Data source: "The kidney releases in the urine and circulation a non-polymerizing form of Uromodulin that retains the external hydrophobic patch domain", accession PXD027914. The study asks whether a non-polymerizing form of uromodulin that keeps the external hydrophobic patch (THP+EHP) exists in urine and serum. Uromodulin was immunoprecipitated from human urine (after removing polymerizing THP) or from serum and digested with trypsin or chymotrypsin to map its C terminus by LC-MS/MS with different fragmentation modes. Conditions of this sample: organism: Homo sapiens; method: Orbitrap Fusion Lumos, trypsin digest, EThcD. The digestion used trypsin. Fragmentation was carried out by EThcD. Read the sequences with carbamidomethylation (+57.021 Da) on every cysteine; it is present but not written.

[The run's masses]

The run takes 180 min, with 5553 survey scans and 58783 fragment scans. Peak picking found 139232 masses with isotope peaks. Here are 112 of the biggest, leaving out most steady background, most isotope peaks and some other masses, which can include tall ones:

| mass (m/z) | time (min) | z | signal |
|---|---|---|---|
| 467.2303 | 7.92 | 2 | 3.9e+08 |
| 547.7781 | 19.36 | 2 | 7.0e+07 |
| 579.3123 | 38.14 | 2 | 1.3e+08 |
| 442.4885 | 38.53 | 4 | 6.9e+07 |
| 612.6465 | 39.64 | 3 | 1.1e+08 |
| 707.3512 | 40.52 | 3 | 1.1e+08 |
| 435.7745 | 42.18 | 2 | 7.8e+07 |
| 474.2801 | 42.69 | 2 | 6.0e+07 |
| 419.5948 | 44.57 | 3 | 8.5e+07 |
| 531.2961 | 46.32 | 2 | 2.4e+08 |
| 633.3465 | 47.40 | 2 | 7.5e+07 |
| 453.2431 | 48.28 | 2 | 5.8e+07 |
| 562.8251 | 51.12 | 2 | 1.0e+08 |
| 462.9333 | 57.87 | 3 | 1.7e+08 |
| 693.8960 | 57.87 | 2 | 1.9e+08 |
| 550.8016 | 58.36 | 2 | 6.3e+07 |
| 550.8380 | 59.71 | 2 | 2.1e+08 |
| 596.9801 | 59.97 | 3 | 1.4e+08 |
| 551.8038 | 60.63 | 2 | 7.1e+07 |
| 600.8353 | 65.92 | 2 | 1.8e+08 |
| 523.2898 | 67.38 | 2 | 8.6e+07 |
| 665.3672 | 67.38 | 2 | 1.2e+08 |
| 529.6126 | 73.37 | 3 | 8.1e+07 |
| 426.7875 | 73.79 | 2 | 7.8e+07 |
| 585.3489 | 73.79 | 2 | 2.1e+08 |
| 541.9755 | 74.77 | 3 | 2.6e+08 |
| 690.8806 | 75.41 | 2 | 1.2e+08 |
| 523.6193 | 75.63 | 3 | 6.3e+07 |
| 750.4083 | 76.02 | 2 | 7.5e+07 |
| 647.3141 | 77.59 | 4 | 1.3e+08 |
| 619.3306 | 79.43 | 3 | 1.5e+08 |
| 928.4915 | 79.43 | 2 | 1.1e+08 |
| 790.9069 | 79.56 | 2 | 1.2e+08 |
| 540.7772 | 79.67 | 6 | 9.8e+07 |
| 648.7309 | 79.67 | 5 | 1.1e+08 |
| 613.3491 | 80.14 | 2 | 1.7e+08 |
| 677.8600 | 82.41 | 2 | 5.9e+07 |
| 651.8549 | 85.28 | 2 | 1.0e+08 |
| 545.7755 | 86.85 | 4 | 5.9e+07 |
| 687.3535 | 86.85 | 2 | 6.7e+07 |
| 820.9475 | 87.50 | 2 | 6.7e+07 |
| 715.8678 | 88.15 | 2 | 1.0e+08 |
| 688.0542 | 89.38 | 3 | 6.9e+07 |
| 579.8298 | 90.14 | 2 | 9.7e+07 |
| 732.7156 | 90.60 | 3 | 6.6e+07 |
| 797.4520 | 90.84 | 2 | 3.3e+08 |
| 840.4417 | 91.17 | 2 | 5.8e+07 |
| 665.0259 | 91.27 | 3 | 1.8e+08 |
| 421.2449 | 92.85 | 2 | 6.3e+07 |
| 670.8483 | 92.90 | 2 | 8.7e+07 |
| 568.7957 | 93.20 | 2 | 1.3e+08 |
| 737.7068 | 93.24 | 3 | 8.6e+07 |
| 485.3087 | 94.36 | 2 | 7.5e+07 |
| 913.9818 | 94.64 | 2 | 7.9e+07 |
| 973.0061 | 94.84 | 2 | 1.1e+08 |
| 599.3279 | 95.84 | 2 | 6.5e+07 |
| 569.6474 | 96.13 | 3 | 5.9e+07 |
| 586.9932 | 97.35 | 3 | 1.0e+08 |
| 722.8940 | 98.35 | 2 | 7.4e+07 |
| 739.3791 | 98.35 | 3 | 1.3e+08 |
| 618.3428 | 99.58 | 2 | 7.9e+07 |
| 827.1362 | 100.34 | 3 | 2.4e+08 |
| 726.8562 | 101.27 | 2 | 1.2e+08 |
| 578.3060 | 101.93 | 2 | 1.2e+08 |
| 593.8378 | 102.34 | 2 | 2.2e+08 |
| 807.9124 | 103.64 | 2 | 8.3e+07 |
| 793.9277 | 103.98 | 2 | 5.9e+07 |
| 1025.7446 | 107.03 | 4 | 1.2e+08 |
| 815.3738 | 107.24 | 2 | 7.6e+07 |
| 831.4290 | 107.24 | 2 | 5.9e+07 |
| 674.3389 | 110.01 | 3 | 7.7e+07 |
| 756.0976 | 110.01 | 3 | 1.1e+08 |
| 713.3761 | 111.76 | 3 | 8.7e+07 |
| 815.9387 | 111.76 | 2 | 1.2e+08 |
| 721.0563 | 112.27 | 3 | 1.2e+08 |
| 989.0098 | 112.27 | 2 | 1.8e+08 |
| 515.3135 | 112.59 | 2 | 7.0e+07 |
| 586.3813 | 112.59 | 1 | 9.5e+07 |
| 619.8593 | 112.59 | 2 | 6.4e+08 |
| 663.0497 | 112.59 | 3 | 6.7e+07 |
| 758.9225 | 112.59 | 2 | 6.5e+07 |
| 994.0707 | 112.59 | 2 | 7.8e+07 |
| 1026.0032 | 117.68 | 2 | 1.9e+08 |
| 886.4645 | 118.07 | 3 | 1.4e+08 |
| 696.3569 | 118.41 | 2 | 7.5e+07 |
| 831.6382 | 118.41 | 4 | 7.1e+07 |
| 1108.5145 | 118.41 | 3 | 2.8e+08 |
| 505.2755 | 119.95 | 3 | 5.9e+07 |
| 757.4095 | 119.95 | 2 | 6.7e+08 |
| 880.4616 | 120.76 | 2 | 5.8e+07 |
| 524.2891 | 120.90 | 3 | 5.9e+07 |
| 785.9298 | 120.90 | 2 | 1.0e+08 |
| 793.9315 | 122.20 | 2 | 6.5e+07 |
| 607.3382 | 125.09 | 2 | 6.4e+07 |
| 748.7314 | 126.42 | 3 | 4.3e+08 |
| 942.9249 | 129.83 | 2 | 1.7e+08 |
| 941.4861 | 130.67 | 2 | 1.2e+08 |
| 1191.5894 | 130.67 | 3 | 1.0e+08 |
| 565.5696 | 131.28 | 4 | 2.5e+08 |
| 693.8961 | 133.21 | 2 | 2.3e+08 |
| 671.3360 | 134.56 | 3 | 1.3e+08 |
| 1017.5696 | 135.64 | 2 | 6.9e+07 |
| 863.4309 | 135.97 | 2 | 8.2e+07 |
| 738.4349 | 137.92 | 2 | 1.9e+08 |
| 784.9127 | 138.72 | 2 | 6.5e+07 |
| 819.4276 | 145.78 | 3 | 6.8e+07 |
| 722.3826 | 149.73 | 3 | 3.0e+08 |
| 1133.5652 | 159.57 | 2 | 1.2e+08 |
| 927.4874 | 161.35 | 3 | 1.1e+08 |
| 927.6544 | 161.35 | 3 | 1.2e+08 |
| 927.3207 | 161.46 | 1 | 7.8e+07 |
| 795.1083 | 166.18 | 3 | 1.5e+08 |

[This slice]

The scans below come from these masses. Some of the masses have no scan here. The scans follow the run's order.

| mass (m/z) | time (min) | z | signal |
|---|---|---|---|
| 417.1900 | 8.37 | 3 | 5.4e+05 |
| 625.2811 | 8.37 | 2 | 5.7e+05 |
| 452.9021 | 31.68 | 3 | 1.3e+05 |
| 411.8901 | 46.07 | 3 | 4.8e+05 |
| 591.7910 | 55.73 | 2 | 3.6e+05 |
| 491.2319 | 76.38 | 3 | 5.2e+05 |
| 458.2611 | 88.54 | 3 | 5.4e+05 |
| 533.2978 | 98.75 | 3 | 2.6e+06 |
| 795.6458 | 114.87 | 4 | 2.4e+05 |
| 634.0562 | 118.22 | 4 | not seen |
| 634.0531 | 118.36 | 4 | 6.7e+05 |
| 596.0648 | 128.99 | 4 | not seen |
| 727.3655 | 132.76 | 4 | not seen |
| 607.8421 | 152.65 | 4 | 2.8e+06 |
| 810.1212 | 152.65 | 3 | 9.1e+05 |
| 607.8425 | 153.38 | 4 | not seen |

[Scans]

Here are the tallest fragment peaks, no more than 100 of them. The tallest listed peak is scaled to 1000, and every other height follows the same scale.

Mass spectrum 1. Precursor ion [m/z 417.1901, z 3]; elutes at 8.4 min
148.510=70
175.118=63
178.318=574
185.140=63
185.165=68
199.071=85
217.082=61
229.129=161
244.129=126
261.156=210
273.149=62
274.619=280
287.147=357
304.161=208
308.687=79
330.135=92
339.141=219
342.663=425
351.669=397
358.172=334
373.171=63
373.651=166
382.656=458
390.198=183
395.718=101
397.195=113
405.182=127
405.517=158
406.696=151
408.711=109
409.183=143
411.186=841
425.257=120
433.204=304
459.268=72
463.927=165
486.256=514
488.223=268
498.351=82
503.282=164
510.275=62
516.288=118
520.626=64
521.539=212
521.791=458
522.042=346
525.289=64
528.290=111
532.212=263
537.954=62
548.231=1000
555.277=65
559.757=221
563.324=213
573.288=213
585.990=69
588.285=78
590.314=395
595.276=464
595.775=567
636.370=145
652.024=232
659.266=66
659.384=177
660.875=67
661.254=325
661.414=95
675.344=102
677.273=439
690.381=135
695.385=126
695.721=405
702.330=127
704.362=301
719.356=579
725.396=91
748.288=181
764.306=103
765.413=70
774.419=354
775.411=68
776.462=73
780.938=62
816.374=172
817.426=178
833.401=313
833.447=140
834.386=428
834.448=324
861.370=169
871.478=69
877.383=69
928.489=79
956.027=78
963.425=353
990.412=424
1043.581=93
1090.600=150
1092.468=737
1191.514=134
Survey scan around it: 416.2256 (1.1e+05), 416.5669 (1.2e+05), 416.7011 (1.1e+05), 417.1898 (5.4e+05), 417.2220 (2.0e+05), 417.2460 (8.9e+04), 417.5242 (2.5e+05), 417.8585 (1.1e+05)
Possible peptides:
1) DKEISEDEER (0.99)
Fragment matches:
175.118	y1
199.071	internal SE-18
217.082	internal SE
244.129	b2
261.156	c2
274.619	y4(2+)
287.147	b5(2+)
304.161	y2
330.135	y5-18(2+)
339.141	y5(2+)
342.663	b6-18(2+)
351.669	b6(2+)
373.171	b3
373.651	y6-18(2+)
382.656	y6(2+)
390.198	c3
409.183	b7(2+)
411.186	prec-18(3+)
433.204	y3
486.256	b4
503.282	c4
532.212	z4
548.231	y4
555.277	b5-18
559.757	z9(2+)
573.288	b5
590.314	c5
659.266	y5-18
661.254	z5
677.273	y5
702.330	b6
719.356	c6
748.288	z6
764.306	y6
834.386	c7
861.370	z7
877.383	y7
963.425	c8
990.412	z8
1092.468	c9

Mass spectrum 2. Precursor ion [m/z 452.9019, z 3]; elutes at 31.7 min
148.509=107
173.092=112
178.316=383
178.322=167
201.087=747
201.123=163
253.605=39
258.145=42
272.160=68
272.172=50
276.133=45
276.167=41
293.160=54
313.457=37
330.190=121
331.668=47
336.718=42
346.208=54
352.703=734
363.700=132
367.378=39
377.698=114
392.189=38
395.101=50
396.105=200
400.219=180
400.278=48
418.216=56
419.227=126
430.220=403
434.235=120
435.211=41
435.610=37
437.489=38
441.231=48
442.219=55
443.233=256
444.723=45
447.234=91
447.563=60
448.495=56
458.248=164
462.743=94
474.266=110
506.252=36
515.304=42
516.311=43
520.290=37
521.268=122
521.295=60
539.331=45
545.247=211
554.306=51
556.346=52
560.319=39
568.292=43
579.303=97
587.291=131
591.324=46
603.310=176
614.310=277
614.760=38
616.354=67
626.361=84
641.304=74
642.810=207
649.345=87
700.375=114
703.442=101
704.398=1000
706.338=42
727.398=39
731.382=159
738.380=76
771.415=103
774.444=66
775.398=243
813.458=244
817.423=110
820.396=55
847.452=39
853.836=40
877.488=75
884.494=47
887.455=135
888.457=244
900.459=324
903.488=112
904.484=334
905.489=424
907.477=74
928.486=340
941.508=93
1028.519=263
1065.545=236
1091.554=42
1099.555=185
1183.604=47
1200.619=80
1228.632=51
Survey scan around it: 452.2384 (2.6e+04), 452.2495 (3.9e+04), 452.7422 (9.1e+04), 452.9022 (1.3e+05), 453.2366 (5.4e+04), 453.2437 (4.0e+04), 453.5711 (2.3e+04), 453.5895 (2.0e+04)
Possible peptides:
1) FQHDLIEQAQK (0.99)
Fragment matches:
258.145	y2-17
276.133	b2
293.160	c2
330.190	z3
346.208	y3
377.698	b6(2+)
430.220	c3
442.219	b7(2+)
458.248	z4
474.266	y4
506.252	b8(2+)
545.247	c4
587.291	z5
603.310	y5
614.310	c10(2+)
641.304	b5
700.375	z6
771.415	c6
813.458	z7
900.459	c7
928.486	z8
1028.519	c8
1065.545	z9
1099.555	c9

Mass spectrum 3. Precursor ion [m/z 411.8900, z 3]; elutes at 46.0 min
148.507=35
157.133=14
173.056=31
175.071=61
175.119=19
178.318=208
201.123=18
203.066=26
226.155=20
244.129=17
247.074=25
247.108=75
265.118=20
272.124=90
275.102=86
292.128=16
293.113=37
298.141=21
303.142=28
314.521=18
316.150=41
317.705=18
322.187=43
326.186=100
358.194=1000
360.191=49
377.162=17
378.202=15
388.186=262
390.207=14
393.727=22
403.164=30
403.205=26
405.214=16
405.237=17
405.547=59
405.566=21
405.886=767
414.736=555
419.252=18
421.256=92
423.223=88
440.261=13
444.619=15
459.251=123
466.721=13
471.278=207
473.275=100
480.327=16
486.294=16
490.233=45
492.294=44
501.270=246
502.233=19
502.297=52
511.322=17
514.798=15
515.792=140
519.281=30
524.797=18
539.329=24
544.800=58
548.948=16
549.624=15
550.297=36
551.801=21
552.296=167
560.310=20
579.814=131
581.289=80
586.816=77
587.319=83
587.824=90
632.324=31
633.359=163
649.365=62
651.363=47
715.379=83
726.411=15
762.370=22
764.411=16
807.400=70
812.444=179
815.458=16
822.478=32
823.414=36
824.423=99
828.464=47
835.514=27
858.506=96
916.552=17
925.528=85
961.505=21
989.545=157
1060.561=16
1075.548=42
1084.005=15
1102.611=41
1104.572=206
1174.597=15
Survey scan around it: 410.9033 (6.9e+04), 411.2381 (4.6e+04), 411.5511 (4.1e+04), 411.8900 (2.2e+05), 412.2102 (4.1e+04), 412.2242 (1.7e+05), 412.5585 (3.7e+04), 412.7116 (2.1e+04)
Possible peptides:
1) EYIIPKPMDK (0.99)
Fragment matches:
226.155	internal PK
244.129	y2-18
247.074	internal MD
265.118	a2
275.102	b2-18
293.113	b2
314.521	y8(3+)
358.194	y6(2+)
377.162	z3
378.202	a3
388.186	b3-18
405.886	prec-18(3+)
414.736	y7(2+)
423.223	c3
471.278	y8(2+)
490.233	y4
501.270	b4-18
519.281	b4
544.800	z9(2+)
633.359	c5
715.379	y6
726.411	b6-18
812.444	z7
828.464	y7
858.506	c7
925.528	z8
989.545	c8
1104.572	c9

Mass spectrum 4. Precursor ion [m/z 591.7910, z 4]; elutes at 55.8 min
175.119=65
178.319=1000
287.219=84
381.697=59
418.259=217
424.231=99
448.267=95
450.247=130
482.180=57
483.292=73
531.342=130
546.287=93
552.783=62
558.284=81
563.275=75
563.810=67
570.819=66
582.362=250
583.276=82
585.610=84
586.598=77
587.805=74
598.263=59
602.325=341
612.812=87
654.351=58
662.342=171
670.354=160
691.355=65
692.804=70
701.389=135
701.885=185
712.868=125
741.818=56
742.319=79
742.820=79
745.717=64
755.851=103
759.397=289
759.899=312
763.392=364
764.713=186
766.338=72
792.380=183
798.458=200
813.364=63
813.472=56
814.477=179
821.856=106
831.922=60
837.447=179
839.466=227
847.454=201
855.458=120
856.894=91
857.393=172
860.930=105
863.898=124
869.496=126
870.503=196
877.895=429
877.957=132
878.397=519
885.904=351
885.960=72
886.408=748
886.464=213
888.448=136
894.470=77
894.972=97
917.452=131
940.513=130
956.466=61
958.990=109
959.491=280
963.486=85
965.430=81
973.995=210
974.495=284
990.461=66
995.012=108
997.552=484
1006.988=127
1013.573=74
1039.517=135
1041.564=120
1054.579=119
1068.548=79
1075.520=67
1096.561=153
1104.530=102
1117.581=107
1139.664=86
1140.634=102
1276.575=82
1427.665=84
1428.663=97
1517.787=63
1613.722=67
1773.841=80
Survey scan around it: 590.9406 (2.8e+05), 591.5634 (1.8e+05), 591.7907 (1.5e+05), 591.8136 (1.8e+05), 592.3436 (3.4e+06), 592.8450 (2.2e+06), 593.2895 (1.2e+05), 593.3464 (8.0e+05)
Possible peptides:
1) GTPLKPEDLTTHDCLPYGHGR (0.80)
2) anything else (0.20)
Fragment matches:
175.119	y1
598.263	z10(2+)
654.351	c12(2+)
755.851	z13(2+)
813.364	z14(2+)
855.458	c8
877.895	z15(2+)
878.397	z15(2+)+i
885.904	y15(2+)
990.461	z17(2+)
1006.988	c18(2+)
1075.520	c19(2+)
Likely co-fragmented peptide: IGQALVGAGIER (2+, m/z 592.34): b5 483.292, b6 582.362, y6 602.325, y7 701.389, y8 814.477, y10 1013.573

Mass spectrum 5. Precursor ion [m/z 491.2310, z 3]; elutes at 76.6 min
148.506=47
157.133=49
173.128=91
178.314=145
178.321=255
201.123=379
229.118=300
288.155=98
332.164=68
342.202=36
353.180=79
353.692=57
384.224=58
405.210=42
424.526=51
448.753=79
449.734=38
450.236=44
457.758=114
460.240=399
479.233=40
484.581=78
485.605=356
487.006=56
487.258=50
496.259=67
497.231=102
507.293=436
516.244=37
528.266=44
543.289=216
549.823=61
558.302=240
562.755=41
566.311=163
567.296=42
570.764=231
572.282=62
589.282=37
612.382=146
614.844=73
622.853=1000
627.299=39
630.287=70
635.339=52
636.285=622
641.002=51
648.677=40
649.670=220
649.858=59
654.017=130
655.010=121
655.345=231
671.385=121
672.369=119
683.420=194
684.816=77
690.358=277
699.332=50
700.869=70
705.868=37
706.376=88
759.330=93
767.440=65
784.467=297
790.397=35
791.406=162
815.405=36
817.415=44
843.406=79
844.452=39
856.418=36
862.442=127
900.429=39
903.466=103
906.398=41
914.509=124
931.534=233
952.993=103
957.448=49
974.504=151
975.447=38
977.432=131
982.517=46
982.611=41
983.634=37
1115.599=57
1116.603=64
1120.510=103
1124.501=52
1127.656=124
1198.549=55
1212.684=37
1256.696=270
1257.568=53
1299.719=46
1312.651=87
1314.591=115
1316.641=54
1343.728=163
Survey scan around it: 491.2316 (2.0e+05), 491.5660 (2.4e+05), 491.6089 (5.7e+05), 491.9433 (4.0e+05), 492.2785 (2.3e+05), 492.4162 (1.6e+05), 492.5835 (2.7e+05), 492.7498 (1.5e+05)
Possible peptides:
1) SLMFAFEGGYHGR (0.99)
Fragment matches:
173.128	a2
201.123	b2
332.164	b3
353.180	z3
424.526	y11(3+)
479.233	b4
496.259	c4
497.231	y9(2+)
516.244	z4
562.755	z10(2+)
567.296	c5
570.764	y10(2+)
589.282	y5
630.287	z6
636.285	y11(2+)
684.816	z12(2+)
759.330	z7
843.406	c7
900.429	c8
906.398	z8
957.448	c9
975.447	y9-18
977.432	z9
1120.510	c10
1124.501	z10
1257.568	c11
1314.591	c12
Likely co-fragmented peptide: DLLRPATFVPESK (3+, m/z 491.61): b2 229.118, b3 342.202, y4 460.240, y6 706.376, b7 767.440, b8 914.509

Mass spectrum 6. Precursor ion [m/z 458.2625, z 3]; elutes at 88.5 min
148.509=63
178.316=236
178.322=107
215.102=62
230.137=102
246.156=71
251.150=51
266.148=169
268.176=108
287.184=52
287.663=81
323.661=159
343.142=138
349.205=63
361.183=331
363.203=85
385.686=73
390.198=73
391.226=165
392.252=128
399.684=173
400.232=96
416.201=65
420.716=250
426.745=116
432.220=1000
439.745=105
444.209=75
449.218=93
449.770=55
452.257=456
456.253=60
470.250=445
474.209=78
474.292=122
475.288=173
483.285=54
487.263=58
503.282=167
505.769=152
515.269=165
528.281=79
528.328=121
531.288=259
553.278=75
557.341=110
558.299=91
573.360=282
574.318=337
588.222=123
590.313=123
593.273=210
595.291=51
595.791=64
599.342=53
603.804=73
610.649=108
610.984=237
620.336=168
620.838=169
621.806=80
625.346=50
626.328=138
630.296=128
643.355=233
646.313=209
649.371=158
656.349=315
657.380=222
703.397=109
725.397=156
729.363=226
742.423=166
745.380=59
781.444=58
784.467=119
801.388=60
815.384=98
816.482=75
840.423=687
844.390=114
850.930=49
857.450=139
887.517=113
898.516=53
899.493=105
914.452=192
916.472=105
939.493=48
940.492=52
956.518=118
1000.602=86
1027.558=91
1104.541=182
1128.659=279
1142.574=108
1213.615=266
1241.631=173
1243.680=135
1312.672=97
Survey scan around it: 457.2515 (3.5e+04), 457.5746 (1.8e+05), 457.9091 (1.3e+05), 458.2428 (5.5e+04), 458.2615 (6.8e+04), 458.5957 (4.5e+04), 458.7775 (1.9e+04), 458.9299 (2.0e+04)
Possible peptides:
1) ESLKDLLALQDK (0.99)
Fragment matches:
287.663	y5(2+)
390.198	y3
391.226	b7-18(2+)
400.232	b7(2+)
426.745	b8-18(2+)
452.257	prec-18(3+)
475.288	c4
483.285	b9-18(2+)
487.263	z4
503.282	y4
558.299	z5
574.318	y5
590.313	c5
703.397	c6
781.444	b7-18
784.467	z7
816.482	c7
887.517	c8
899.493	z8
1000.602	c9
1128.659	c10
1243.680	c11
Likely co-fragmented peptide: LHLFDVDVADAR (3+, m/z 457.58): y2 246.156, b2 251.150, y3 361.183, y4 432.220, y5 531.288, b5 626.328, y6 646.313, b6 725.397, y7 745.380, b7 840.423, b8 939.493

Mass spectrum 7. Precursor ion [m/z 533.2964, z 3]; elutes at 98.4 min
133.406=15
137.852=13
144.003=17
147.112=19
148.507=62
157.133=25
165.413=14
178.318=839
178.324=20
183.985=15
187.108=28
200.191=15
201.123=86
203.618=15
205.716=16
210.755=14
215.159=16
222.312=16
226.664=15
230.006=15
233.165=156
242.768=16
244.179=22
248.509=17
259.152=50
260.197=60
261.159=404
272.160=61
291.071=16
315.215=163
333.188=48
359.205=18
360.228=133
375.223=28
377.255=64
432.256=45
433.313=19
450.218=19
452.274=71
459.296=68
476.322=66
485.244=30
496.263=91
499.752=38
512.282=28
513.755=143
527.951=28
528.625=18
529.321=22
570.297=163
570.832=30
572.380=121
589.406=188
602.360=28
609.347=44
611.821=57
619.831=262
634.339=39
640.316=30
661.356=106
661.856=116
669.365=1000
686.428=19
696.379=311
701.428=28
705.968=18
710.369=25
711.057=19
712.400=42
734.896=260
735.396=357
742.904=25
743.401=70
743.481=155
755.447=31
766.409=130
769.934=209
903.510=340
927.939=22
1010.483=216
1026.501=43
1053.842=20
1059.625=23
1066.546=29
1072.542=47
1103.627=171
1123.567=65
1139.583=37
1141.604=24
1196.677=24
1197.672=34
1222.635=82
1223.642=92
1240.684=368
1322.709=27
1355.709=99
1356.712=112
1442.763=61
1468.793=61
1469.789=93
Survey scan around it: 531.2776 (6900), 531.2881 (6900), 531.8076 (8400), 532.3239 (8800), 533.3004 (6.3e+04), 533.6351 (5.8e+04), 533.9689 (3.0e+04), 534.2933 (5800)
Possible peptides:
1) LFVVIGPCSIHDLK (0.50)
2) LFVVIGPCSIHDIK (0.50)
Fragment matches (top candidate):
147.112	y1
201.123	internal SI
233.165	a2
244.179	z2
260.197	y2
261.159	b2
359.205	z3
360.228	b3
375.223	y3
377.255	c3
459.296	b4
476.322	c4
485.244	y8(2+)
496.263	z4
512.282	y4
513.755	y9(2+)
570.297	y10(2+)
572.380	b5
589.406	c5
609.347	z5
611.821	z11(2+)
619.831	y11(2+)
661.356	z12(2+)
661.856	z12(2+)+i
669.365	y12(2+)
696.379	z6
712.400	y6
734.896	c13(2+)
735.396	c13(2+)+i
742.904	y13(2+)
743.481	c7
903.510	c8
1010.483	z9
1026.501	y9
1103.627	c10
1123.567	z10
1139.583	y10
1222.635	z11
1223.642	z11+1
1240.684	c11
1322.709	z12+1
1355.709	c12
1356.712	c12+i
1468.793	c13
1469.789	z13+1

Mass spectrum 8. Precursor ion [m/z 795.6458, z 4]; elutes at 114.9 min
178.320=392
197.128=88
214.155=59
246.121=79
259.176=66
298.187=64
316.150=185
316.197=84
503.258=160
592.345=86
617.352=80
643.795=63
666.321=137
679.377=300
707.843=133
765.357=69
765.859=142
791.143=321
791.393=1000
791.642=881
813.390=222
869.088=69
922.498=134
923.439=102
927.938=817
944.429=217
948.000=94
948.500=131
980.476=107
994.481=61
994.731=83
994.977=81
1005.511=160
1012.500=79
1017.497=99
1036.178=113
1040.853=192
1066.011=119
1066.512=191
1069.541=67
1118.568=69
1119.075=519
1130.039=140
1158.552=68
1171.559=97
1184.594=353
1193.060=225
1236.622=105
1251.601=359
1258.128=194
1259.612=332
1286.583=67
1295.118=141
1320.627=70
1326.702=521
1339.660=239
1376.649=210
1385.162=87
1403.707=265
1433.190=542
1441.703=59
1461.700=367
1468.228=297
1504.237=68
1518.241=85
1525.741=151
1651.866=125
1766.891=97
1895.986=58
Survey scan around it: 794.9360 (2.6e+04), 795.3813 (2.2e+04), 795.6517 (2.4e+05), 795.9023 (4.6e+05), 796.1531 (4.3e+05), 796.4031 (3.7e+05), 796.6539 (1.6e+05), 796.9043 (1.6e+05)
Possible peptides:
1) QLGIYSSVGQLYEPVDKDQVMFYKEDK (0.99)
Fragment matches:
197.128	internal PV
214.155	a2
246.121	z2
259.176	c2
316.197	c3
503.258	z4
592.345	c5
643.795	z10(2+)
666.321	z5
679.377	c6
707.843	z11(2+)
765.357	z12(2+)
791.143	prec-18(4+)
791.393	prec-17(4+)
791.642	prec-17(4+)+i
813.390	z6
869.088	y22(3+)
922.498	c9
923.439	y23(3+)
927.938	z15(2+)
944.429	z7
948.000	c17(2+)
948.500	c17(2+)+i
1005.511	c18(2+)
1012.500	z26(3+)
1066.011	z17(2+)
1066.512	z17(2+)+i
1069.541	c19(2+)
1119.075	c20(2+)
1130.039	z18(2+)
1158.552	z19(2+)
1171.559	z9
1184.594	c21(2+)
1251.601	z21(2+)
1258.128	c22(2+)
1259.612	y21(2+)
1286.583	z10
1295.118	z22(2+)
1326.702	c12
1339.660	c23(2+)
1376.649	z23(2+)
1403.707	c24(2+)
1433.190	z24(2+)
1461.700	z25(2+)
1468.228	c25(2+)
1518.241	z26(2+)
1525.741	c26(2+)
1651.866	c15
1766.891	c16

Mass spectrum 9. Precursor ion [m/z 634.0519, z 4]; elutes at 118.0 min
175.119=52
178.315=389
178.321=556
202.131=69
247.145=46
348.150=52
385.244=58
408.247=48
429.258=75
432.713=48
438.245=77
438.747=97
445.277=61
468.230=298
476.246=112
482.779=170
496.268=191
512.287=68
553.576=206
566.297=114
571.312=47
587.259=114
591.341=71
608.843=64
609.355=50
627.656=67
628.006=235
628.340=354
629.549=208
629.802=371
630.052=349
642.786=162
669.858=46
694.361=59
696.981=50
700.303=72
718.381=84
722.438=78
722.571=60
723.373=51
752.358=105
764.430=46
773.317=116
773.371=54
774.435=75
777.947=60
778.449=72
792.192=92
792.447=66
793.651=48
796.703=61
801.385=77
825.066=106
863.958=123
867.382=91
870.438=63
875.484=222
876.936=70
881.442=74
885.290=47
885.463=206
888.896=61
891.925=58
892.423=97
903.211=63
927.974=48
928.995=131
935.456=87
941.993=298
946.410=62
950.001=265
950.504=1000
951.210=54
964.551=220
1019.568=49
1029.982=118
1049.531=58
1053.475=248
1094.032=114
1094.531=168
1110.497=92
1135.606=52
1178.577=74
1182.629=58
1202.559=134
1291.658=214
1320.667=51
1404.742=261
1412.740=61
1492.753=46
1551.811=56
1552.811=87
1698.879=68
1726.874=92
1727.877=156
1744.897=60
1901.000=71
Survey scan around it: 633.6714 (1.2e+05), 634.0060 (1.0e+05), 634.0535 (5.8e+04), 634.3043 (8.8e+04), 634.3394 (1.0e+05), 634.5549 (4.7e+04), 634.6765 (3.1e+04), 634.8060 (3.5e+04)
Possible peptides:
1) DSQKEFDRTCDYITDTINALK (0.99)
Fragment matches:
348.150	c3
429.258	z4
438.245	y8(2+)
445.277	y4
476.246	c4
553.576	b13(3+)
587.259	b14(3+)
629.549	prec-18(4+)
629.802	prec-17(4+)
630.052	prec-17(4+)+i
642.786	c10(2+)
696.981	b17(3+)
700.303	c11(2+)
752.358	c6
773.317	b12(2+)
774.435	y7
801.385	z20(3+)
867.382	c7
875.484	y8
888.896	c14(2+)
891.925	z15(2+)
892.423	z15(2+)+i
946.410	c15(2+)
1029.982	z17(2+)
1053.475	c17(2+)
1094.032	z18(2+)
1094.531	z18(2+)+i
1110.497	c18(2+)
1135.606	z10
1202.559	c20(2+)

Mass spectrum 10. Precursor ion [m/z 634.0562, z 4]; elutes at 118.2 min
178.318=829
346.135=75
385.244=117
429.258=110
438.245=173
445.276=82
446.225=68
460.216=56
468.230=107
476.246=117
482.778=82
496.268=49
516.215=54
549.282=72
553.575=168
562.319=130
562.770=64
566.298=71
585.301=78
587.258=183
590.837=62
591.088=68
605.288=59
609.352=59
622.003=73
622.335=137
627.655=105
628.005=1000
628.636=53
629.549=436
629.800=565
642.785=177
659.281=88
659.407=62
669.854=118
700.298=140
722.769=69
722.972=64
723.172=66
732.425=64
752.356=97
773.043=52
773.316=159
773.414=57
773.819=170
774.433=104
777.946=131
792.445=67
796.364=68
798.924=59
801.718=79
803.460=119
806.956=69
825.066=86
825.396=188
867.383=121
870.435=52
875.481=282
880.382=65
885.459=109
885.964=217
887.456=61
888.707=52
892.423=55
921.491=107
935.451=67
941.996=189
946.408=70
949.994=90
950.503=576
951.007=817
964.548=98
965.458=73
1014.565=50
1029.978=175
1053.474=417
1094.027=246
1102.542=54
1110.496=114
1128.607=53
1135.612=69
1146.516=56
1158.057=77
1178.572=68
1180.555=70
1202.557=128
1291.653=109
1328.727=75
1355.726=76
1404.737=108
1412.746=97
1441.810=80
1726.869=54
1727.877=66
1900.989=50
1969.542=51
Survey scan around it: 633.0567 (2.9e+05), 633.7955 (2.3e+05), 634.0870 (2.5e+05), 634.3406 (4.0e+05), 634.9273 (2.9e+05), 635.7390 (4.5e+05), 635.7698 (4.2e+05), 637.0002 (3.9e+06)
The same precursor as scan 9 and at about the same time. Recurring here: that scan's y4, y7, y8, y8(2+), z4, z10, z17(2+) and z18(2+).
Possible peptides:
1) DSQKEFDRTCDYITDTINALK (0.90)
Fragment matches:
429.258	z4
438.245	y8(2+)
445.276	y4
476.246	c4
553.575	b13(3+)
562.770	c9(2+)
587.258	b14(3+)
605.288	c5
629.549	prec-18(4+)
629.800	prec-17(4+)
642.785	c10(2+)
659.281	b16(3+)
659.407	y6
700.298	c11(2+)
752.356	c6
773.316	b12(2+)
773.819	b12(2+)+i
774.433	y7
796.364	b20(3+)
867.383	c7
875.481	y8
880.382	b14(2+)
946.408	c15(2+)
965.458	z16(2+)
1029.978	z17(2+)
1053.474	c17(2+)
1094.027	z18(2+)
1110.496	c18(2+)
1135.612	z10
1158.057	z19(2+)
1202.557	c20(2+)

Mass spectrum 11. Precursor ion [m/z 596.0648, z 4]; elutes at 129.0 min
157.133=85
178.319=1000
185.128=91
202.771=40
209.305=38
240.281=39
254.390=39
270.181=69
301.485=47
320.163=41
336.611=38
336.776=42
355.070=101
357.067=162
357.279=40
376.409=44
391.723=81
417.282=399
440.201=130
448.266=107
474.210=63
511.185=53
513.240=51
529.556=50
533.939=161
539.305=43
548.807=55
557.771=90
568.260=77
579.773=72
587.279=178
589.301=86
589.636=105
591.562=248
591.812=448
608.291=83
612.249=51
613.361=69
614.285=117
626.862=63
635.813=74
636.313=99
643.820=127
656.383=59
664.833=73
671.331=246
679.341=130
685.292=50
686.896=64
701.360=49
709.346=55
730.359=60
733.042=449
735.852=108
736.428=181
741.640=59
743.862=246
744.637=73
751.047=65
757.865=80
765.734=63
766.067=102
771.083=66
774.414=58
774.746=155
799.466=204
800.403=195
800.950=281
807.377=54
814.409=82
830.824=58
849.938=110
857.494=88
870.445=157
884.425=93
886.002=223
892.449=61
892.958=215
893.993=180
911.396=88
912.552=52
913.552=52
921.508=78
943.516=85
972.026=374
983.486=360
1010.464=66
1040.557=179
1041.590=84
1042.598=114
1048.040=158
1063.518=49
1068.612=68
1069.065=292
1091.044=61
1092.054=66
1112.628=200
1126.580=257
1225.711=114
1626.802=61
Possible peptides:
1) ALSKEPGVLEALFVELGDGHGDK (0.99)
Fragment matches:
157.133	a2
185.128	b2
270.181	internal GVL
391.723	b8(2+)
417.282	c4
440.201	z4
448.266	b9(2+)
513.240	y5
533.939	y15(3+)
539.305	b11-18(2+)
587.279	y11(2+)
591.562	prec-18(4+)
591.812	prec-17(4+)
612.249	z6
613.361	c12(2+)
635.813	z12(2+)
636.313	z12(2+)+i
643.820	y12(2+)
671.331	z13(2+)
679.341	y13(2+)
685.292	y7
686.896	c13(2+)
733.042	y21(3+)
735.852	z14(2+)
736.428	c14(2+)
743.862	y14(2+)
799.466	c8
800.403	y15(2+)
800.950	c15(2+)
849.938	y16(2+)
857.494	c16(2+)
870.445	z17(2+)
886.002	c17(2+)
911.396	z9
912.552	c9
913.552	c9+i
943.516	c18(2+)
972.026	c19(2+)
983.486	z19(2+)
1010.464	z10
1040.557	c20(2+)
1041.590	c10
1069.065	c21(2+)
1091.044	z21(2+)
1112.628	c11
1126.580	c22(2+)
1225.711	c12

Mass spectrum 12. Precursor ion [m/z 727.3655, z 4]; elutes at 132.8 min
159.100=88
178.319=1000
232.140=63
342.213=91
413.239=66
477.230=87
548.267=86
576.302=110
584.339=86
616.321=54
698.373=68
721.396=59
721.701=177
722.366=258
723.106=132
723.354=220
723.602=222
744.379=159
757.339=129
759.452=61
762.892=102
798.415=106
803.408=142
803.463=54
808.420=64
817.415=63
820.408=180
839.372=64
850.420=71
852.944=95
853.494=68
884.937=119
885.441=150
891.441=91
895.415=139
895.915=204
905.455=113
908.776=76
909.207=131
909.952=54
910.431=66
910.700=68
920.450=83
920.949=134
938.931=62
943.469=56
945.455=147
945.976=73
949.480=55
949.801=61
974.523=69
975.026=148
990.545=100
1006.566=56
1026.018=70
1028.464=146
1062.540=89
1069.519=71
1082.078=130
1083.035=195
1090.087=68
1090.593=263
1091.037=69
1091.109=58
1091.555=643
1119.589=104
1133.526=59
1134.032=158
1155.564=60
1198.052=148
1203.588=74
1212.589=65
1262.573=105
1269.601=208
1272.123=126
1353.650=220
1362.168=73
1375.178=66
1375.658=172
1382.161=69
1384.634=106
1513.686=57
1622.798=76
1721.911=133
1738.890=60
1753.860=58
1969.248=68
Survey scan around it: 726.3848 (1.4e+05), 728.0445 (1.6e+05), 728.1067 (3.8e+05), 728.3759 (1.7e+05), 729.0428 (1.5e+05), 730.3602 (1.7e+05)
Possible peptides: unidentified

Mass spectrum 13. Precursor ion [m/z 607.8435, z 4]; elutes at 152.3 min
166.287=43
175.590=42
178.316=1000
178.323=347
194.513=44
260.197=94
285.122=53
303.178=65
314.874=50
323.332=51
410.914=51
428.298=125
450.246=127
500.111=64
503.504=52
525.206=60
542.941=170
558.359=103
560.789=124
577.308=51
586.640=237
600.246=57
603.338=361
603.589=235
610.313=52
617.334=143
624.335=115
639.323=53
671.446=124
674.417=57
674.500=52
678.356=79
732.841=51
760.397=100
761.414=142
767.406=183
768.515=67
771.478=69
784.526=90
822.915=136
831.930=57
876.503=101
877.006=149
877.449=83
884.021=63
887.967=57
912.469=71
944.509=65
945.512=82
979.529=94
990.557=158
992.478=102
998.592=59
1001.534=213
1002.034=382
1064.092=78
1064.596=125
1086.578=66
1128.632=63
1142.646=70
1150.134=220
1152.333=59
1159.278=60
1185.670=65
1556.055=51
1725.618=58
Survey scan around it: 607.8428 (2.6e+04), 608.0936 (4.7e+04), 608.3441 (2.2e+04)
Possible peptides:
1) ERFDIQADKLTPTELLNALLK (0.95)
Fragment matches:
260.197	y2
303.178	c2
428.298	z4
450.246	c3
558.359	y5
560.789	c9(2+)
586.640	b15(3+)
603.338	prec-18(4+)
603.589	prec-17(4+)
617.334	c10(2+)
624.335	b16(3+)
671.446	y6
678.356	c5
761.414	b20(3+)
768.515	z7
784.526	y7
822.915	b14(2+)
876.503	z16(2+)
877.006	z16(2+)+i
877.449	c7
887.967	c15(2+)
944.509	c16(2+)
990.557	z18(2+)
992.478	c8
998.592	z9
1001.534	c17(2+)
1002.034	c17(2+)+i
1064.092	z19(2+)
1064.596	z19(2+)+i

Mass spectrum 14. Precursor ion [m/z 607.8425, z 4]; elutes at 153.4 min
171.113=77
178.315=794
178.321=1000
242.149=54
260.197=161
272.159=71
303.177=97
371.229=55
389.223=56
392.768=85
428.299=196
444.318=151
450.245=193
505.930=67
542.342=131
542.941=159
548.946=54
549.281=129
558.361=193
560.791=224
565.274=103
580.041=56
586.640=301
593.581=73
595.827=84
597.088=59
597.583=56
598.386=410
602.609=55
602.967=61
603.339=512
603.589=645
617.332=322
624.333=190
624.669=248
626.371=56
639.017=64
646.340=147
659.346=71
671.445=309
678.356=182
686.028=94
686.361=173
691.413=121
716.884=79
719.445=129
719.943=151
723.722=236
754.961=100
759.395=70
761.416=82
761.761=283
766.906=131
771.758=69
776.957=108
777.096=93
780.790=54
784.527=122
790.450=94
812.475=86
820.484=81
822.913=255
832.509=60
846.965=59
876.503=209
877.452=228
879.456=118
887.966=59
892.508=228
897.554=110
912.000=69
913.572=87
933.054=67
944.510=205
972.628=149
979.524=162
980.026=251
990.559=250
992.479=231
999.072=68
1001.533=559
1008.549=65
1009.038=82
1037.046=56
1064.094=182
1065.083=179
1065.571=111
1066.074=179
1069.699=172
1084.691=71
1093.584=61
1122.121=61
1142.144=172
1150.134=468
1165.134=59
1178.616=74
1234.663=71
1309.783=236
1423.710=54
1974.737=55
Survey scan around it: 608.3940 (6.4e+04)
The same precursor as scan 13. The peaks in common include scan 13's y2, y5, y6, y7, z4, z16(2+), z18(2+) and z19(2+).
Possible peptides:
1) ERFDIQADKLTPTELLNALLK (0.99)
Fragment matches:
242.149	internal IQ
260.197	y2
303.177	c2
392.768	y7(2+)
428.299	z4
444.318	y4
450.245	c3
505.930	b13(3+)
542.342	z5
548.946	b14(3+)
558.361	y5
560.791	c9(2+)
565.274	c4
586.640	b15(3+)
603.339	prec-18(4+)
603.589	prec-17(4+)
617.332	c10(2+)
624.333	b16(3+)
624.669	b16(3+)+i
659.346	b11(2+)
671.445	y6
678.356	c5
686.028	b18(3+)
686.361	b18(3+)+i
719.445	z13(2+)
719.943	z13(2+)+i
723.722	b19(3+)
761.416	b20(3+)
761.761	z20(3+)
766.906	c13(2+)
776.957	z14(2+)
784.527	y7
812.475	z15(2+)
820.484	y15(2+)
822.913	b14(2+)
876.503	z16(2+)
877.452	c7
879.456	b15(2+)
887.966	c15(2+)
897.554	z8
913.572	y8
933.054	z17(2+)
944.510	c16(2+)
990.559	z18(2+)
992.479	c8
1001.533	c17(2+)
1037.046	c18(2+)
1064.094	z19(2+)
1093.584	c19(2+)
1142.144	z20(2+)
1309.783	z12

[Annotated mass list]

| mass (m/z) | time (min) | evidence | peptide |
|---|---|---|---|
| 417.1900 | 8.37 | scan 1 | DKEISEDEER |
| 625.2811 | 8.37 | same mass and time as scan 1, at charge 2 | DKEISEDEER |
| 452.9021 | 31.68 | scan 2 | FQHDLIEQAQK |
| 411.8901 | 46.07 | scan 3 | EYIIPKPMDK |
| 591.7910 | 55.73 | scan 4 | GTPLKPEDLTTHDCLPYGHGR (uncertain) |
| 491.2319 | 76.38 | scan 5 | SLMFAFEGGYHGR |
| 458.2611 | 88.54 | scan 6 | ESLKDLLALQDK |
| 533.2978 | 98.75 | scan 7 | LFVVIGPCSIHDLK (I or L uncertain) |
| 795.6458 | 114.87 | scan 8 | QLGIYSSVGQLYEPVDKDQVMFYKEDK |
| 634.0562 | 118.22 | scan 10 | DSQKEFDRTCDYITDTINALK |
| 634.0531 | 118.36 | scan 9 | DSQKEFDRTCDYITDTINALK |
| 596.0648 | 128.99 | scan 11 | ALSKEPGVLEALFVELGDGHGDK |
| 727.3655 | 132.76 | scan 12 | unknown |
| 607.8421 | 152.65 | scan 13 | ERFDIQADKLTPTELLNALLK |
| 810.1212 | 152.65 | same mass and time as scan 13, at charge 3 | ERFDIQADKLTPTELLNALLK |
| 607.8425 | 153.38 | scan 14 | ERFDIQADKLTPTELLNALLK |